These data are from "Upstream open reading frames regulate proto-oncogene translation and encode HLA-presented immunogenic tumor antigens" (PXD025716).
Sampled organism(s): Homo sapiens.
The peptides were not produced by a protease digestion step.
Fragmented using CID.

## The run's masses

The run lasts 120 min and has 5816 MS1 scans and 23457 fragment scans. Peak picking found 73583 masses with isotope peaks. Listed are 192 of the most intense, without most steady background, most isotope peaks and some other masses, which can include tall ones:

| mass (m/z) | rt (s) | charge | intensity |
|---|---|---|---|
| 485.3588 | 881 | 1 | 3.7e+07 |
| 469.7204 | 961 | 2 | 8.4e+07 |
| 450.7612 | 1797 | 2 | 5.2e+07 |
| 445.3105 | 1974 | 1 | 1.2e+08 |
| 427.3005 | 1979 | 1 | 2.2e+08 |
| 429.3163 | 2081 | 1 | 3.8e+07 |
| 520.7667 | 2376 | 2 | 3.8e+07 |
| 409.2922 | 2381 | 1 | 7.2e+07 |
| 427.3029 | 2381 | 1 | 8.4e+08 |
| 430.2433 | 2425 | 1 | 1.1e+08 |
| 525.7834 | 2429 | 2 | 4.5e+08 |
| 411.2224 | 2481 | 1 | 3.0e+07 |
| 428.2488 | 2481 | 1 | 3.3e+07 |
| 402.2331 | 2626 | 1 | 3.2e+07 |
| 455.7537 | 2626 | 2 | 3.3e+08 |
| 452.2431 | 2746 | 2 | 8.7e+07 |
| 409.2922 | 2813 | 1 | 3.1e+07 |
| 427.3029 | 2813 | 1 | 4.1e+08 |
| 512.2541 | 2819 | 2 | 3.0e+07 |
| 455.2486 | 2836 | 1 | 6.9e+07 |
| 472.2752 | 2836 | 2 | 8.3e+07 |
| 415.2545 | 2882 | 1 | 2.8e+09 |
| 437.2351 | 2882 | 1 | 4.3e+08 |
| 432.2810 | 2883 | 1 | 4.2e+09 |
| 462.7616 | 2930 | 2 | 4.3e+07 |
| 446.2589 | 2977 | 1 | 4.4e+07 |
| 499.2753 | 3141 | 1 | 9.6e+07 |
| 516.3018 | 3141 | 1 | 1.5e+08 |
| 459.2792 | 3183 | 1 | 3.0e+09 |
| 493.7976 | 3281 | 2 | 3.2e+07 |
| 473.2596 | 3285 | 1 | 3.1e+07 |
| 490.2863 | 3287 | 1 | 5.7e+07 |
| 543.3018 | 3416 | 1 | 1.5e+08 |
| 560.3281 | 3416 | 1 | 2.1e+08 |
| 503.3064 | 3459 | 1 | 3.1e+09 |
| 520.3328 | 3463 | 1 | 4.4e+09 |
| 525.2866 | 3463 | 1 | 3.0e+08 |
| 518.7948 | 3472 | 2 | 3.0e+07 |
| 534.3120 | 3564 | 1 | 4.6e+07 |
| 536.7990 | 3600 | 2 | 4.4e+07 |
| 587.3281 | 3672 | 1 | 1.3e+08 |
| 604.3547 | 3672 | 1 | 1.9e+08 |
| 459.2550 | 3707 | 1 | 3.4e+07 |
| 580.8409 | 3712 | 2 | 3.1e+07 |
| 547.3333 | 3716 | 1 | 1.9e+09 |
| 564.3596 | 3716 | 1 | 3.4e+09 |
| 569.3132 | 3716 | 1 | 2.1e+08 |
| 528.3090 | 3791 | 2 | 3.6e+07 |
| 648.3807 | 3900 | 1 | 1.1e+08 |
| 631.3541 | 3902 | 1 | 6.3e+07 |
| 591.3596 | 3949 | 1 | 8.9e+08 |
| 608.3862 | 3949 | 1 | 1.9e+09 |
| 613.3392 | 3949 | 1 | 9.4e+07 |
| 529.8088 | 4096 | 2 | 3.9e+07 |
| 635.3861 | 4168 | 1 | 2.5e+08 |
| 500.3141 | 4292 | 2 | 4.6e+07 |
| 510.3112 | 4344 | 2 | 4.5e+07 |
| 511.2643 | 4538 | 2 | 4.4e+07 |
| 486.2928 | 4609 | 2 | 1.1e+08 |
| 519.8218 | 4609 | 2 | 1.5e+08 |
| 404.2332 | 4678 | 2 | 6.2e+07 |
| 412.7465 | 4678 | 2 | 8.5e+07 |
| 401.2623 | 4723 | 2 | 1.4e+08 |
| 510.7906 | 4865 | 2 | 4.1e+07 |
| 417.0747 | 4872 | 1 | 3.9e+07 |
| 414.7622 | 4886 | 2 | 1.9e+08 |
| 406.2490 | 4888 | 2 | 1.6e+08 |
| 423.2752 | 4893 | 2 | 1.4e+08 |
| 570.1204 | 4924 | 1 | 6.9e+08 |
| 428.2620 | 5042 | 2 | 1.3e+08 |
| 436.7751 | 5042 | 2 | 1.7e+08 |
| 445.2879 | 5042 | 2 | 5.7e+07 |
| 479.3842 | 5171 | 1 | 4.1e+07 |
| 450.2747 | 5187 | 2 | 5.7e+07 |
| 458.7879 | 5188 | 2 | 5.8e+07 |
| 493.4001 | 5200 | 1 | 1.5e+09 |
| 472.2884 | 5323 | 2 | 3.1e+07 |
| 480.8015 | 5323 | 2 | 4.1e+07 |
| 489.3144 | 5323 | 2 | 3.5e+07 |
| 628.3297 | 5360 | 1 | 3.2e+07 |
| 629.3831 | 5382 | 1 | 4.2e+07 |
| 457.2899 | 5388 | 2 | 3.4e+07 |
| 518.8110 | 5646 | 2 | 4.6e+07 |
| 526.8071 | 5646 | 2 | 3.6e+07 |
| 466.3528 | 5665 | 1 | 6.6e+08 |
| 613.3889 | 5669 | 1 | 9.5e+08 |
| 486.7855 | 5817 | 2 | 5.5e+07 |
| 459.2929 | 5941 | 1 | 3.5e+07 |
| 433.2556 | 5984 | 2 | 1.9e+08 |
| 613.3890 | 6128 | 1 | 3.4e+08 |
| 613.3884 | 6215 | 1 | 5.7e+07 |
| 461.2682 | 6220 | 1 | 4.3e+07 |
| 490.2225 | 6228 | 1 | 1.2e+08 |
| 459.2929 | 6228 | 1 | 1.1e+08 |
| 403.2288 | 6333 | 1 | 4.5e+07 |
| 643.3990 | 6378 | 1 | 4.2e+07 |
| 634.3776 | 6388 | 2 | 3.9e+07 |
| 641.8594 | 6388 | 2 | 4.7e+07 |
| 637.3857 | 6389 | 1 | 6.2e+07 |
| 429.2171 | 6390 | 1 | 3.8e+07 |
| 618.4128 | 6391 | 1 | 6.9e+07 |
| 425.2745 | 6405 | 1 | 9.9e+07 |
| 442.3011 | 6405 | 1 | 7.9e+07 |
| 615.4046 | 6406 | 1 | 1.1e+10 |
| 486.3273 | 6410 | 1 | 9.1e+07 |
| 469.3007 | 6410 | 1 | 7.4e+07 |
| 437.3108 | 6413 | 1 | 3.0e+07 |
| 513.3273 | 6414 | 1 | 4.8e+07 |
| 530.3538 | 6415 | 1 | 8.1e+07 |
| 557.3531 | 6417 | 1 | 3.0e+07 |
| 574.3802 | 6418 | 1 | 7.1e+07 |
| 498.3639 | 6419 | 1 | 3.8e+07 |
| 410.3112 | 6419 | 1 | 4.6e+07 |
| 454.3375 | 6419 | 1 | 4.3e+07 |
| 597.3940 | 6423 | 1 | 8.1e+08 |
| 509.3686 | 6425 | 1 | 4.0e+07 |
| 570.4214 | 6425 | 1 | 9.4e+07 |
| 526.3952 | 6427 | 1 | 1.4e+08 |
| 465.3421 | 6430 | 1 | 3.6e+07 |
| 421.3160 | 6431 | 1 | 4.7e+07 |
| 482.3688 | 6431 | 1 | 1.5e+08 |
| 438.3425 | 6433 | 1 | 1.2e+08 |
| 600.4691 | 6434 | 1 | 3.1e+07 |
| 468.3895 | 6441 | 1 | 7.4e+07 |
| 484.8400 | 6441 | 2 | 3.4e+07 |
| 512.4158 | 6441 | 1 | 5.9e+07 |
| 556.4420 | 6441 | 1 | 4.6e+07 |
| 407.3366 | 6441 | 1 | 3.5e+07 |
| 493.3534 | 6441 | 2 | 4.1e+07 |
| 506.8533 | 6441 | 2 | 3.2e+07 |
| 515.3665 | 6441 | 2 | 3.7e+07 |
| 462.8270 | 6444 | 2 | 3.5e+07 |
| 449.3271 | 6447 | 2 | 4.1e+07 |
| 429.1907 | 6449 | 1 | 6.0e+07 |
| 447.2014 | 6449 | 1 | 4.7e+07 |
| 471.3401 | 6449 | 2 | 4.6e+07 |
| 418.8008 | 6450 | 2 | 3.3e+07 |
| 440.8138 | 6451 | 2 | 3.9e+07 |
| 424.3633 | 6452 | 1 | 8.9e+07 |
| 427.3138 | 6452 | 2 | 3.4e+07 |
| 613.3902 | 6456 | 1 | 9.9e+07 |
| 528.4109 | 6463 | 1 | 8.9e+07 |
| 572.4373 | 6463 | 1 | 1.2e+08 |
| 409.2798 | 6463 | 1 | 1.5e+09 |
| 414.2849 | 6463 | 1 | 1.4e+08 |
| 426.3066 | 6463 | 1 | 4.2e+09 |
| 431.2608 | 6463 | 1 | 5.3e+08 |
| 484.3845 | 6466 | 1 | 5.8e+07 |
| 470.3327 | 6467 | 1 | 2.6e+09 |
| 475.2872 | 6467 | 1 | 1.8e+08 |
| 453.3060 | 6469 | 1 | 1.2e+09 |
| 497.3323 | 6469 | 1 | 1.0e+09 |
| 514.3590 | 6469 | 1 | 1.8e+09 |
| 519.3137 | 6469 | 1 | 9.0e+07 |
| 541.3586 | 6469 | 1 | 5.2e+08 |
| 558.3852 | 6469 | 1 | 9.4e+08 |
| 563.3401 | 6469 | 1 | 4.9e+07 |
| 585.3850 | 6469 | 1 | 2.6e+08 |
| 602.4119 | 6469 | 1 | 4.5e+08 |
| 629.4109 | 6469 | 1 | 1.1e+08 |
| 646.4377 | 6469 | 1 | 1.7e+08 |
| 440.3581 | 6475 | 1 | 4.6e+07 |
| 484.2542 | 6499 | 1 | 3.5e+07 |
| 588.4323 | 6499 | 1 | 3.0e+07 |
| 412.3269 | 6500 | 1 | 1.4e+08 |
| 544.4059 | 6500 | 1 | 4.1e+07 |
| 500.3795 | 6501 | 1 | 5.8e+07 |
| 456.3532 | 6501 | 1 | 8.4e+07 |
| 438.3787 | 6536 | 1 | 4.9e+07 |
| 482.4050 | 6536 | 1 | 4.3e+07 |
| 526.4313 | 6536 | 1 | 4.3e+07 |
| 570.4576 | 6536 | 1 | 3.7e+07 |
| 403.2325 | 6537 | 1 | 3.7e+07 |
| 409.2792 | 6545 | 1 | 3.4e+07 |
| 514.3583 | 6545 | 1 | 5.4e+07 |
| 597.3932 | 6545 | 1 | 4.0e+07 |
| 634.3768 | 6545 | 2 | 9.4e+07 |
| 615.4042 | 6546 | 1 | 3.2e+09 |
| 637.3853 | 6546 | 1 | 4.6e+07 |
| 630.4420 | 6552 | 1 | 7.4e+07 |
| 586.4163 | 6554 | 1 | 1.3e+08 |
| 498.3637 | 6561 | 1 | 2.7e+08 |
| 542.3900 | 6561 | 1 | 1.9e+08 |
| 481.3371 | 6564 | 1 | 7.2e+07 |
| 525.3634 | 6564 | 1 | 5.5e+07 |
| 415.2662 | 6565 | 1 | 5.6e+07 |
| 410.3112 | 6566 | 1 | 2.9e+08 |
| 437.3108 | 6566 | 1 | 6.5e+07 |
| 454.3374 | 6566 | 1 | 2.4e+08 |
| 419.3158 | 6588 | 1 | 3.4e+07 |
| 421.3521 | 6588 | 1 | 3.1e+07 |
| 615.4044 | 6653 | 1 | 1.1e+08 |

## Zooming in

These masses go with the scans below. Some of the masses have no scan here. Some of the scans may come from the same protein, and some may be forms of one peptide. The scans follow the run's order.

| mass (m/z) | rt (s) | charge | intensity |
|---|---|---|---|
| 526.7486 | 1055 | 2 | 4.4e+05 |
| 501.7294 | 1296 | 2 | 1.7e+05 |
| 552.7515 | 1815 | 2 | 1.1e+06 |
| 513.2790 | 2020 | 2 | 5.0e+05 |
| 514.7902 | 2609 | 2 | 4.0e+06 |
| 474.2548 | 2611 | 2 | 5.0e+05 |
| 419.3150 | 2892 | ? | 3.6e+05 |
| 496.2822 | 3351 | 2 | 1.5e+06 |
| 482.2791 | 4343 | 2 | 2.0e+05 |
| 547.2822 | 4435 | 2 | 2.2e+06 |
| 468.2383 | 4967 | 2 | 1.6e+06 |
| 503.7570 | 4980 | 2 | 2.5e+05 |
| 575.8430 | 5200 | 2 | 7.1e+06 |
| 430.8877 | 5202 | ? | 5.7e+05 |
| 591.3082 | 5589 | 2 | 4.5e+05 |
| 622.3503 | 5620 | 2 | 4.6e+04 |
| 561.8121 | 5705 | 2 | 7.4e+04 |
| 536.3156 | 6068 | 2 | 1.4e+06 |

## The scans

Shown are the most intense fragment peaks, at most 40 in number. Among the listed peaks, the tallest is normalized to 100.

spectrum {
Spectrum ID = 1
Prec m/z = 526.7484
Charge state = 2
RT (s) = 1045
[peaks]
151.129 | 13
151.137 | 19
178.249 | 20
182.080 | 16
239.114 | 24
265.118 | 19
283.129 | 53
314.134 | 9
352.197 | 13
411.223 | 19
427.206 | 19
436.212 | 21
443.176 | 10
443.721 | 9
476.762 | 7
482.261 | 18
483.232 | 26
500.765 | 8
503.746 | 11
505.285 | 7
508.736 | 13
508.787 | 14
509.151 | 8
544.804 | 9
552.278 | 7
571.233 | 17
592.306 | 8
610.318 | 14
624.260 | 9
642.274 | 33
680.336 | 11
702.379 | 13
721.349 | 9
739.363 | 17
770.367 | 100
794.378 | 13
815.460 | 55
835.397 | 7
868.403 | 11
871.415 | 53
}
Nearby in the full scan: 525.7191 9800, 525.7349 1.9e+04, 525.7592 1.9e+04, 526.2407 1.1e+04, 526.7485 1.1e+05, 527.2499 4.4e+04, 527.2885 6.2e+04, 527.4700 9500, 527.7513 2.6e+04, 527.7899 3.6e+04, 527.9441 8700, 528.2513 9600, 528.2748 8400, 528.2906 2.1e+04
Identified fragments:
| m/z | ion |
|---|---|
| 770.367 | b7 |
| 283.129 | y2 |
| 871.415 | b8 |
| 642.274 | b6 |
| 483.232 | y8++ |
| 436.212 | b8++ |
| 265.118 | y2-H2O |
| 411.223 | y3 |
| 427.206 | b8-H2O++ |
| 482.261 | y4 |
| 571.233 | b5 |
| 739.363 | y6 |
| 182.080 | y1 |
| 610.318 | y5 |
| 868.403 | y7 |
| 443.176 | b4 |
| 314.134 | b3 |
| 721.349 | y6-H2O |
| 624.260 | b6-H2O |
| 592.306 | y5-H2O |
Best match: SPEEQAKTY
Estimated confidence: very strong
Apparently also in the isolation window: THLEAQNKI, 2+, precursor 527.29. Ions: b2 239.114, b3 352.197, b5 552.278, b6 680.336, y6 702.379, b7 794.378, y7 815.460

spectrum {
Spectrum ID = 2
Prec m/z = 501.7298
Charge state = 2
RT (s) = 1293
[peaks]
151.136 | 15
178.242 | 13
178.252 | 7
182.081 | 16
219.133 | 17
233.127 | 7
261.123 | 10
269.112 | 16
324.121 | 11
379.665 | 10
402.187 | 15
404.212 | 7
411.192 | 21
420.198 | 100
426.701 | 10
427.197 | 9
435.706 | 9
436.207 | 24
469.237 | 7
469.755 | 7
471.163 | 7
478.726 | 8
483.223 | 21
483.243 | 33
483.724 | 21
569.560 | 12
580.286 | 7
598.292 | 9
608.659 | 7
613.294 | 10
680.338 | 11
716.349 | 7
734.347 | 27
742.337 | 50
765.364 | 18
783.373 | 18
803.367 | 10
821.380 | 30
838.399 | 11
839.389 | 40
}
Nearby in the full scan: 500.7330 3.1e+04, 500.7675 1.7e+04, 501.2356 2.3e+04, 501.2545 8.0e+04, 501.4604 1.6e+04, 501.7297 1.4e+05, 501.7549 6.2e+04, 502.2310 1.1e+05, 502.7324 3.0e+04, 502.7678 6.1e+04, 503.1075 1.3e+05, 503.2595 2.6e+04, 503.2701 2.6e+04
Identified fragments:
| m/z | ion |
|---|---|
| 420.198 | y7++ |
| 742.337 | y6 |
| 839.389 | y7 |
| 821.380 | b7 |
| 734.347 | b6 |
| 411.192 | b7++ |
| 269.112 | y2 |
| 182.081 | y1 |
| 402.187 | b7-H2O++ |
| 613.294 | y5 |
| 261.123 | b2 |
| 803.367 | b7-H2O |
| 233.127 | a2 |
Best match: YPERSTSY
Estimated confidence: very strong

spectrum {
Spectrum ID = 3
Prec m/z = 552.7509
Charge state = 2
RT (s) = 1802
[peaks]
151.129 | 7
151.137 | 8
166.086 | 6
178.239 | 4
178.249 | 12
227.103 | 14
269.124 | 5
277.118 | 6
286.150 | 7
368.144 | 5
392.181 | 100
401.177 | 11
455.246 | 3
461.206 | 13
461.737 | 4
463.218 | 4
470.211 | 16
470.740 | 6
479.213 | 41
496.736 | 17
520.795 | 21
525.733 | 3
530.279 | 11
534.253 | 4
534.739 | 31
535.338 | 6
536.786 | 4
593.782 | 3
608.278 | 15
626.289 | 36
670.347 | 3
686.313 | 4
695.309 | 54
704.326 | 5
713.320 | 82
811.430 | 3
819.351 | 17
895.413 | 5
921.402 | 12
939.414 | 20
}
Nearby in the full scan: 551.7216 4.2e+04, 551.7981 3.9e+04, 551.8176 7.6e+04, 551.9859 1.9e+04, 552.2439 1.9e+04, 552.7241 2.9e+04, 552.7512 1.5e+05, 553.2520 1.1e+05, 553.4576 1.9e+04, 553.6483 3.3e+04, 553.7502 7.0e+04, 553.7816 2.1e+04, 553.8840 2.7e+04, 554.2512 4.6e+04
Identified fragments:
| m/z | ion |
|---|---|
| 392.181 | y3 |
| 713.320 | b6 |
| 695.309 | b6-H2O |
| 479.213 | y4 |
| 626.289 | b5 |
| 939.414 | b8 |
| 819.351 | y7 |
| 470.211 | b8++ |
| 608.278 | b5-H2O |
| 227.103 | int. PE |
| 461.206 | y4-H2O |
| 921.402 | b8-H2O |
| 401.177 | b3 |
| 286.150 | b2 |
| 277.118 | y2-H2O |
| 166.086 | y1 |
| 269.124 | b2-NH3 |
| 704.326 | y6 |
| 686.313 | y6-H2O |
Best match: ERDPQSPEF
Estimated confidence: very strong

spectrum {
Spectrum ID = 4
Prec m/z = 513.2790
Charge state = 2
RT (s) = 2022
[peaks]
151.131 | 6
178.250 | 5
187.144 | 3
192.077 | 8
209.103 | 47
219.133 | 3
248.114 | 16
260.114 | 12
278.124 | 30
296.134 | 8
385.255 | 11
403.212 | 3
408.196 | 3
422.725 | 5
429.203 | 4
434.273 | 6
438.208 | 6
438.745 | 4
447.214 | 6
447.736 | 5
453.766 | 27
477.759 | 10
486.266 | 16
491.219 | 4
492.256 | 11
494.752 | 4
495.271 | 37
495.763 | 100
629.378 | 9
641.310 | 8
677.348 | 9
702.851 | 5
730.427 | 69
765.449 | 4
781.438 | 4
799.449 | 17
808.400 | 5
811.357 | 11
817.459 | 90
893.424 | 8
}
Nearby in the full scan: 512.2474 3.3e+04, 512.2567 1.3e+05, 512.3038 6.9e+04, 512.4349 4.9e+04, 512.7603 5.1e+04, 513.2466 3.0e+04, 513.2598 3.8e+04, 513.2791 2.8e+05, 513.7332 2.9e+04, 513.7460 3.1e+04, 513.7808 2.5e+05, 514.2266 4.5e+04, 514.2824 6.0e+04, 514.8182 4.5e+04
Identified fragments:
| m/z | ion |
|---|---|
| 817.459 | y7 |
| 730.427 | y6 |
| 209.103 | b2 |
| 278.124 | b3-H2O |
| 799.449 | y7-H2O |
| 385.255 | y3 |
| 492.256 | b5-H2O |
| 477.759 | y8++ |
| 629.378 | y5 |
| 641.310 | b6 |
| 296.134 | b3 |
| 447.736 | b8++ |
Best match: AHSTIMPRL
Estimated confidence: strong

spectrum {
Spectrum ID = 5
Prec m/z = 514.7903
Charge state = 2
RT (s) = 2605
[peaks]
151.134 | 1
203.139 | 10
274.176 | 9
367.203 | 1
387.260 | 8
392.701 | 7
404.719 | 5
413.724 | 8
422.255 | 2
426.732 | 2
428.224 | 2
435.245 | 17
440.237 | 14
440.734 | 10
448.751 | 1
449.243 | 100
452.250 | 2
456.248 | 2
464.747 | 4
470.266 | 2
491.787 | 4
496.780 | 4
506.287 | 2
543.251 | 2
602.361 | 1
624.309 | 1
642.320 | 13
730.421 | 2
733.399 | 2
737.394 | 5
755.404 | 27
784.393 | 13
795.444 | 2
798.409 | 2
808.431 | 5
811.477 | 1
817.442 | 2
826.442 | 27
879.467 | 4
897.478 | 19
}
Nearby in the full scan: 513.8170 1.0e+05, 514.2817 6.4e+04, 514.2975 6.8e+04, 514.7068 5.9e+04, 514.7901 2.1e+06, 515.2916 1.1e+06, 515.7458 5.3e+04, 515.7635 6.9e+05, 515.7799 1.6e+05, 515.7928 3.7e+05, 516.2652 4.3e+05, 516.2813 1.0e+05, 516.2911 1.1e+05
Identified fragments:
| m/z | ion |
|---|---|
| 449.243 | b8++ |
| 755.404 | b6 |
| 826.442 | b7 |
| 897.478 | b8 |
| 440.237 | b8-H2O++ |
| 642.320 | b5 |
| 203.139 | y2 |
| 440.734 | b8-NH3++ |
| 274.176 | y3 |
| 387.260 | y4 |
| 413.724 | b7++ |
| 404.719 | b7-H2O++ |
| 737.394 | b6-H2O |
| 808.431 | b7-H2O |
| 879.467 | b8-H2O |
| 543.251 | b4 |
| 624.309 | b5-H2O |
Best match: EREQVIAAL
Estimated confidence: very strong

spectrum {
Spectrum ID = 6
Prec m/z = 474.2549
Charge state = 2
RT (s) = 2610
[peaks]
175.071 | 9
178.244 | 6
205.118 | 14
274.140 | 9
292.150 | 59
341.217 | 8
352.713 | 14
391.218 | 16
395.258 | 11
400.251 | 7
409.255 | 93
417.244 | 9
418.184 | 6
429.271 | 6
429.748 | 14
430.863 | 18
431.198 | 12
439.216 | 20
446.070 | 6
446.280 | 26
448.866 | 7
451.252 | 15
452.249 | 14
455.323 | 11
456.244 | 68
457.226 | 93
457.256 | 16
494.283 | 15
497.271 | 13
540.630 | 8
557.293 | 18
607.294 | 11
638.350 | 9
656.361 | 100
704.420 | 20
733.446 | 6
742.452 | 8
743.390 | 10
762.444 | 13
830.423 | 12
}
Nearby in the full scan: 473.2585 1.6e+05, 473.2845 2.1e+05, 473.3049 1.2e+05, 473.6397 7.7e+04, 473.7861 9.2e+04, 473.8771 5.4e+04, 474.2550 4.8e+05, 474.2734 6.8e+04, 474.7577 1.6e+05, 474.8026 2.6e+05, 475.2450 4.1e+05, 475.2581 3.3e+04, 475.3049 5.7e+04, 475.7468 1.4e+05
Identified fragments:
| m/z | ion |
|---|---|
| 656.361 | b6 |
| 456.244 | b4 |
| 292.150 | y3 |
| 439.216 | b4-NH3 |
| 557.293 | b5 |
| 391.218 | y4 |
| 205.118 | y2 |
| 830.423 | b8 |
| 607.294 | y6 |
| 743.390 | b7 |
| 638.350 | b6-H2O |
| 175.071 | int. SS |
| 274.140 | y3-H2O |
| 341.217 | b3 |
Best match: VLQDTVSSV
Estimated confidence: very strong

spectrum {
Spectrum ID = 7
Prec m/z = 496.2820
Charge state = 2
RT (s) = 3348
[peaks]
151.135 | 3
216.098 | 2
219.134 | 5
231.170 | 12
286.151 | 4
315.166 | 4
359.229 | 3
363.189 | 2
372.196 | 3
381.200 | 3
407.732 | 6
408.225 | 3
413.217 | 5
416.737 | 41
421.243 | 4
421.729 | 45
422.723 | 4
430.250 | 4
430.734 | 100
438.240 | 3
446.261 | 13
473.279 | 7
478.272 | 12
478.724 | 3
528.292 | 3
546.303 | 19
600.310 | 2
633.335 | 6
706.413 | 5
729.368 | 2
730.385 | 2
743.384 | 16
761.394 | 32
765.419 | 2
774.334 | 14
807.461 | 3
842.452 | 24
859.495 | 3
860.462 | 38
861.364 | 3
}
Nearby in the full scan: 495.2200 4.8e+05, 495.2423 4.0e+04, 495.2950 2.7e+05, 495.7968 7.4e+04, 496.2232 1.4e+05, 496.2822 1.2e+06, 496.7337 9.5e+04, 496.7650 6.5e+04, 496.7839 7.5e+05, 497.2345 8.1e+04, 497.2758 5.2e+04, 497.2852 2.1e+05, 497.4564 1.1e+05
Identified fragments:
| m/z | ion |
|---|---|
| 430.734 | b7++ |
| 421.729 | b7-H2O++ |
| 860.462 | b7 |
| 761.394 | b6 |
| 842.452 | b7-H2O |
| 546.303 | b4 |
| 743.384 | b6-H2O |
| 446.261 | y4 |
| 231.170 | y2 |
| 633.335 | b5 |
| 706.413 | y6 |
| 286.151 | b2 |
| 315.166 | int. SQV |
| 372.196 | b6-H2O++ |
| 381.200 | b6++ |
| 528.292 | b4-H2O |
| 359.229 | y3 |
| 216.098 | int. SQ |
Best match: ERFLSQVL
Estimated confidence: very strong

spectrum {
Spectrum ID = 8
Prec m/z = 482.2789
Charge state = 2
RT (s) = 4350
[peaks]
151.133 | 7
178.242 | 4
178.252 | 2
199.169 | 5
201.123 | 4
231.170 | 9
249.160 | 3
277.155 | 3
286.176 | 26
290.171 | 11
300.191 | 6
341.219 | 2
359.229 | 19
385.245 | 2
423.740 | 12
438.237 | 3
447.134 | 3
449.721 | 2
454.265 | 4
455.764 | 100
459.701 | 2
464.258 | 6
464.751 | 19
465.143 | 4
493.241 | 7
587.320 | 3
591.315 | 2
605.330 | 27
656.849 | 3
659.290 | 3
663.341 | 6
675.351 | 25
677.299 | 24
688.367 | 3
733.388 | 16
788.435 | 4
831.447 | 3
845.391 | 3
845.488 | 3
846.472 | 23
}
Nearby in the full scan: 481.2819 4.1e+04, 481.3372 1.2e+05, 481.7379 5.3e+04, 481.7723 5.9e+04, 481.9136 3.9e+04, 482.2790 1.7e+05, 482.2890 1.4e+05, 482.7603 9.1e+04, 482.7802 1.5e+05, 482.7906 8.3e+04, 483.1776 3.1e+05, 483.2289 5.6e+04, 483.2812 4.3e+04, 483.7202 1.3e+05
Identified fragments:
| m/z | ion |
|---|---|
| 605.330 | b6 |
| 846.472 | b8 |
| 359.229 | y3 |
| 733.388 | b7 |
| 231.170 | y2 |
| 587.320 | b6-H2O |
| 249.160 | a2 |
| 277.155 | b2 |
| 341.219 | y3-H2O |
Best match: YLGSAIQLV
Estimated confidence: strong
Other candidates: SQYLLQLV, very weak
Apparently also in the isolation window: YLPPGFLSA, 2+, precursor 482.76. Ions: y3 290.171, y6 591.315, b6 675.351, y7 688.367, b7 788.435

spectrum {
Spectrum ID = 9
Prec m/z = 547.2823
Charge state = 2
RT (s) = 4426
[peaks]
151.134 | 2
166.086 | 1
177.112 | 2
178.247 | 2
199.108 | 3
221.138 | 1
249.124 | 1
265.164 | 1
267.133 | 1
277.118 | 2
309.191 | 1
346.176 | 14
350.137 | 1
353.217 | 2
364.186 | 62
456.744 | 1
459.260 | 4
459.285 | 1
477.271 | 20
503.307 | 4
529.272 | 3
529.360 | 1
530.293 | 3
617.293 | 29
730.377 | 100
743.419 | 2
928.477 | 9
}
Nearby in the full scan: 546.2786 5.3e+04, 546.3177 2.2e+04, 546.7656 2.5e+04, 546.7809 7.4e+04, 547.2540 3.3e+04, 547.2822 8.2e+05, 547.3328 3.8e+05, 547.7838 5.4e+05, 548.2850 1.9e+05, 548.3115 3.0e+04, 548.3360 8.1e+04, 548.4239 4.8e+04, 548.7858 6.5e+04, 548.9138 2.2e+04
Identified fragments:
| m/z | ion |
|---|---|
| 730.377 | b6 |
| 364.186 | y3 |
| 617.293 | b5 |
| 477.271 | y4 |
| 346.176 | y3-H2O |
| 928.477 | b8 |
| 459.260 | y4-H2O |
| 199.108 | int. PT |
| 166.086 | y1 |
| 249.124 | y2-H2O |
| 267.133 | y2 |
Best match: YPQEVIPTF
Estimated confidence: very strong

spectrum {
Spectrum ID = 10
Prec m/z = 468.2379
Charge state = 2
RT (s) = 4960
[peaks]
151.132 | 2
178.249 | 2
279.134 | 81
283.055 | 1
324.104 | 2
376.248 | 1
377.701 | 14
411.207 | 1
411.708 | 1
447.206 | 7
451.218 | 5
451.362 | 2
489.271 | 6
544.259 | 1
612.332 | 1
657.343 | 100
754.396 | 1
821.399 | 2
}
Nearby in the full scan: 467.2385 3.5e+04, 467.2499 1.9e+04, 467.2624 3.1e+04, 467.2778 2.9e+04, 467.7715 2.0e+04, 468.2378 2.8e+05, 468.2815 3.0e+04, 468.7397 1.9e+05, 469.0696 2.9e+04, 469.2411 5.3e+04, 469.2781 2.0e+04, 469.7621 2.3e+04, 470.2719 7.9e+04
Identified fragments:
| m/z | ion |
|---|---|
| 657.343 | b6 |
| 279.134 | y2 |
| 447.206 | b4 |
| 489.271 | y4 |
| 754.396 | b7 |
| 544.259 | b5 |
Best match: MPAFPLPY
Estimated confidence: very strong

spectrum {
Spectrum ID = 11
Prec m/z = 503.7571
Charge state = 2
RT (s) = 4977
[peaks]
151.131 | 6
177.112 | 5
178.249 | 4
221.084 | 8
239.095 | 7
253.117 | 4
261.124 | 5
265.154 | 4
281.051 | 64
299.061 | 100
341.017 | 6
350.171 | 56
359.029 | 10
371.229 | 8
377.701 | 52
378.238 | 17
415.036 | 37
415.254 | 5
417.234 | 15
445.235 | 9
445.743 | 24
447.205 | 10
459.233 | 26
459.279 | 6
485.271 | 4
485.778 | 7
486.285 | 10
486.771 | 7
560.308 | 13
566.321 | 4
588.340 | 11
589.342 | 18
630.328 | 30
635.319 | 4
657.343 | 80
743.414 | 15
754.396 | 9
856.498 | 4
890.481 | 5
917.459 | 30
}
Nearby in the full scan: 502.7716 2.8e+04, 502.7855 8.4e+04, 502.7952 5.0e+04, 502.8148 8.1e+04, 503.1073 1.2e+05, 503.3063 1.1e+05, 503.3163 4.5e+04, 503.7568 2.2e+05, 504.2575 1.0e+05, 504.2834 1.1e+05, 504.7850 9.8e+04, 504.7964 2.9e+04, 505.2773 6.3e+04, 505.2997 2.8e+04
Relative to scan 10, this peptide measures about 71.04 Da heavier. Recurring here: that scan's b4, b6 and b7. Shifted by that mass: that scan's y2 to 350.171 (y3 here), y4 to 560.308 (y5 here).
Identified fragments:
| m/z | ion |
|---|---|
| 657.343 | b6 |
| 350.171 | y3 |
| 917.459 | b8 |
| 560.308 | y5 |
| 447.205 | b4 |
| 754.396 | b7 |
| 253.117 | y2 |
Best match: MPAFPLPYA
Estimated confidence: very strong

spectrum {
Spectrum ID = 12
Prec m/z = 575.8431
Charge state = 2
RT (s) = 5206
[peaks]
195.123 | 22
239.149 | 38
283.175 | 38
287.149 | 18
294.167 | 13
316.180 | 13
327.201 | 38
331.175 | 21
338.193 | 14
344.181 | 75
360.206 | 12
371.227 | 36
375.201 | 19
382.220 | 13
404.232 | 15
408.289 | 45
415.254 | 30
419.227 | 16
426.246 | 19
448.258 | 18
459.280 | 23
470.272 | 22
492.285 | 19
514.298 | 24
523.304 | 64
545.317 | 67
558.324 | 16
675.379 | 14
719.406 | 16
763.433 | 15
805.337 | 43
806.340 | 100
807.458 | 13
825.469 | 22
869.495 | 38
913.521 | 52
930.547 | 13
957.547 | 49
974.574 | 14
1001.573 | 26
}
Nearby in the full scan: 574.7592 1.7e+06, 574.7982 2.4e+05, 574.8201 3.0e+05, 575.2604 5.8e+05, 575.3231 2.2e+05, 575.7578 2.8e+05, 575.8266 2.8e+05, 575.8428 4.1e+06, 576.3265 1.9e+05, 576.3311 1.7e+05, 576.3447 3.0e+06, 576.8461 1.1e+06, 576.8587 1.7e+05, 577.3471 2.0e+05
Identified fragments: none
Best match: no reliable match

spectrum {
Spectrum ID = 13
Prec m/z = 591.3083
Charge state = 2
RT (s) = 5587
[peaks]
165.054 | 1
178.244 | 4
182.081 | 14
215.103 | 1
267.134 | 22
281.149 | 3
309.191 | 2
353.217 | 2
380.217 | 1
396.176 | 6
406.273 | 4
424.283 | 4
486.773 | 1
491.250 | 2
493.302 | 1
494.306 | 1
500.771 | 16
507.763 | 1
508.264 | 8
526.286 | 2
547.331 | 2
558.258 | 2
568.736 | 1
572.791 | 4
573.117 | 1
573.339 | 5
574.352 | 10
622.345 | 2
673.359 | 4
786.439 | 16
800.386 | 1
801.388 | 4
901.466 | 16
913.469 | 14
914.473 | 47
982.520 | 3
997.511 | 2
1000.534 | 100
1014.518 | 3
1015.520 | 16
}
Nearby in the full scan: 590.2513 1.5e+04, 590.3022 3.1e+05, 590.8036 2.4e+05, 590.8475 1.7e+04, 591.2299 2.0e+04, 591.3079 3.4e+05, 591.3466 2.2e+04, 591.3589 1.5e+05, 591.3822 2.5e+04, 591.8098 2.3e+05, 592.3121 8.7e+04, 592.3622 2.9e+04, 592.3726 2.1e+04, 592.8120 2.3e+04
Identified fragments:
| m/z | ion |
|---|---|
| 1000.534 | b9 |
| 786.439 | b7 |
| 901.466 | b8 |
| 182.081 | y1 |
| 396.176 | y3 |
| 673.359 | b6 |
| 281.149 | y2 |
| 982.520 | b9-H2O |
| 491.250 | y4-H2O |
| 526.286 | b5 |
| 215.103 | int. DV |
Best match: LPLDSFIDVY
Estimated confidence: very strong

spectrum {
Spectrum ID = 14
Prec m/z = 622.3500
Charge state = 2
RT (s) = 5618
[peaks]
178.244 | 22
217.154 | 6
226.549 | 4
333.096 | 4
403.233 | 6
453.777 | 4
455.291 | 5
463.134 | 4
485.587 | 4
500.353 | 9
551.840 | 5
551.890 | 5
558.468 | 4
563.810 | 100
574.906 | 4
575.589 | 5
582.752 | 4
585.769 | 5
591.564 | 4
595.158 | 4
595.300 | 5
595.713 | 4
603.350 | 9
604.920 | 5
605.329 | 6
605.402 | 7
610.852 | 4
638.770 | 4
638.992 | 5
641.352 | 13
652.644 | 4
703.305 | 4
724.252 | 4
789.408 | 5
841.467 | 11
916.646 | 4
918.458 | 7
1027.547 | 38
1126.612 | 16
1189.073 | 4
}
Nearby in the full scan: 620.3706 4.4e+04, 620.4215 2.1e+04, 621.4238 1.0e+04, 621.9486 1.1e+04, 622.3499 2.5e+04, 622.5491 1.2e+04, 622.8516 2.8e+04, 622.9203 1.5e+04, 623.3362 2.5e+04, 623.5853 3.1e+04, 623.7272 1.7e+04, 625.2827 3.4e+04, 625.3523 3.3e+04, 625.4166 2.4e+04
Identified fragments:
| m/z | ion |
|---|---|
| 1027.547 | b9 |
| 1126.612 | b10 |
| 641.352 | b6 |
| 841.467 | b8 |
| 603.350 | y5 |
| 918.458 | y8 |
| 217.154 | y2 |
| 403.233 | y3 |
| 789.408 | y7 |
| 455.291 | b4 |
Best match: ILVEADSLWVV
Estimated confidence: very strong

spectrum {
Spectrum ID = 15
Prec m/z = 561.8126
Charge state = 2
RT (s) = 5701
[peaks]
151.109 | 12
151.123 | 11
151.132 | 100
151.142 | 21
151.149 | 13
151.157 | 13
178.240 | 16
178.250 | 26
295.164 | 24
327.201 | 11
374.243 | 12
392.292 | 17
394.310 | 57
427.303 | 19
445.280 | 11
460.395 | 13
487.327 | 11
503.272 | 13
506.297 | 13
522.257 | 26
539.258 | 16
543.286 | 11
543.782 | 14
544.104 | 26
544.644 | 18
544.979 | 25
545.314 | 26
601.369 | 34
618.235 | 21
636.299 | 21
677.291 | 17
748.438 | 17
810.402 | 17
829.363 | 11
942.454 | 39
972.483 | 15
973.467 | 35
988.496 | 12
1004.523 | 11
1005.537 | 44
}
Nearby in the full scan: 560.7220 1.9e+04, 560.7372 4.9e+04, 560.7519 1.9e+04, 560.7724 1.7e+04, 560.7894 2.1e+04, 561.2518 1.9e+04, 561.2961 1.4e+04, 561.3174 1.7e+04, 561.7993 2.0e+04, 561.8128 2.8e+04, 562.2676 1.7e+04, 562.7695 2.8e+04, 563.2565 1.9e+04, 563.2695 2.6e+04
Identified fragments:
| m/z | ion |
|---|---|
| 1005.537 | b8 |
| 601.369 | b5 |
| 522.257 | y4 |
| 636.299 | y5 |
| 748.438 | b6 |
| 374.243 | b3 |
| 487.327 | b4 |
Best match: LLFLNFEQV
Estimated confidence: very strong

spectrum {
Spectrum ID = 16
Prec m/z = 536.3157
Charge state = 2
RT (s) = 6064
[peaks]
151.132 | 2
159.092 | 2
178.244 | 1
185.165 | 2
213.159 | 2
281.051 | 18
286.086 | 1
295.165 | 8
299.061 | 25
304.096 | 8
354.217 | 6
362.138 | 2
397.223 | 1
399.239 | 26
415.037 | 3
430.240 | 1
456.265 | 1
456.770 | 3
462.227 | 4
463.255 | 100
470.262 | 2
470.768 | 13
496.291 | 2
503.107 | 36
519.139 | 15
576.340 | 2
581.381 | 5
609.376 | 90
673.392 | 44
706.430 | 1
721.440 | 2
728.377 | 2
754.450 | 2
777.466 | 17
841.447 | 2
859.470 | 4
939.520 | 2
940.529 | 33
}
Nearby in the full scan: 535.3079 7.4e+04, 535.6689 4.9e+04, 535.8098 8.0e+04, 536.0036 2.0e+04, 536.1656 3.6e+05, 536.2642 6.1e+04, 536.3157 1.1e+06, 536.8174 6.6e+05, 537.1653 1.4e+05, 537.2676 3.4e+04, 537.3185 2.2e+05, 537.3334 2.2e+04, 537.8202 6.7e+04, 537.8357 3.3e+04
Identified fragments:
| m/z | ion |
|---|---|
| 463.255 | y4 |
| 609.376 | b5 |
| 673.392 | y6 |
| 940.529 | b8 |
| 399.239 | b3 |
| 777.466 | b7 |
| 295.165 | y2 |
| 581.381 | a5 |
| 859.470 | y7 |
| 213.159 | b2 |
| 576.340 | y5 |
| 496.291 | b4 |
| 185.165 | a2 |
| 159.092 | immonium W |
| 706.430 | b6 |
| 397.223 | int. LWP |
Best match: VLWPLPAYL
Estimated confidence: very strong

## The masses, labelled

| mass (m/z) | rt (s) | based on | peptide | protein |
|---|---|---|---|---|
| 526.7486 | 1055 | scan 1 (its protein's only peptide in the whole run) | SPEEQAKTY | TTC4 (rests on one peptide) |
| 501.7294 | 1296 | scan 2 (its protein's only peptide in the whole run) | YPERSTSY | SRSF9 (rests on one peptide) |
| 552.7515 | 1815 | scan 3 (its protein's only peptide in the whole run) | ERDPQSPEF | MSANTD4 (rests on one peptide) |
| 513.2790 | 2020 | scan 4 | AHSTIMPRL | MCM4 |
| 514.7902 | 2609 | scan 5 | EREQVIAAL | RAD23B |
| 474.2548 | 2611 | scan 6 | VLQDTVSSV | ZMYM1 |
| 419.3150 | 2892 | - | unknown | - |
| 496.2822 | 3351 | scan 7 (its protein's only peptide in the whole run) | ERFLSQVL | TCIRG1 (rests on one peptide) |
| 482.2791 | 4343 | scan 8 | YLGSAIQLV | NOC2L |
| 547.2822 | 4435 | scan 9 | YPQEVIPTF | MCM4 |
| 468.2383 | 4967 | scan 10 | MPAFPLPY | HGS |
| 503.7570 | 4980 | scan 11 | MPAFPLPYA | HGS |
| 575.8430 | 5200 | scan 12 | unknown | - |
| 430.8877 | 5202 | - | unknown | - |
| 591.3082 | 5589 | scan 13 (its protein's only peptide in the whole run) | LPLDSFIDVY | VPS37B (rests on one peptide) |
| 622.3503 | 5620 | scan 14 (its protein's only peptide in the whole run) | ILVEADSLWVV | STK38 (rests on one peptide) |
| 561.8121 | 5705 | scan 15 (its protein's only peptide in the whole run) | LLFLNFEQV | PTDSS1 (rests on one peptide) |
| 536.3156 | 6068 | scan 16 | VLWPLPAYL | DPM3 |

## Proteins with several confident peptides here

- Scans 4 and 9: 2 peptides of DNA replication licensing factor MCM4 (MCM4, P33991). These scans cover residues 229-237 and 694-702 of its 863 residues.
- Scans 10 and 11: 2 peptides of Hepatocyte growth factor-regulated tyrosine kinase substrate (HGS, O14964). These scans cover residues 560-568 of its 777 residues.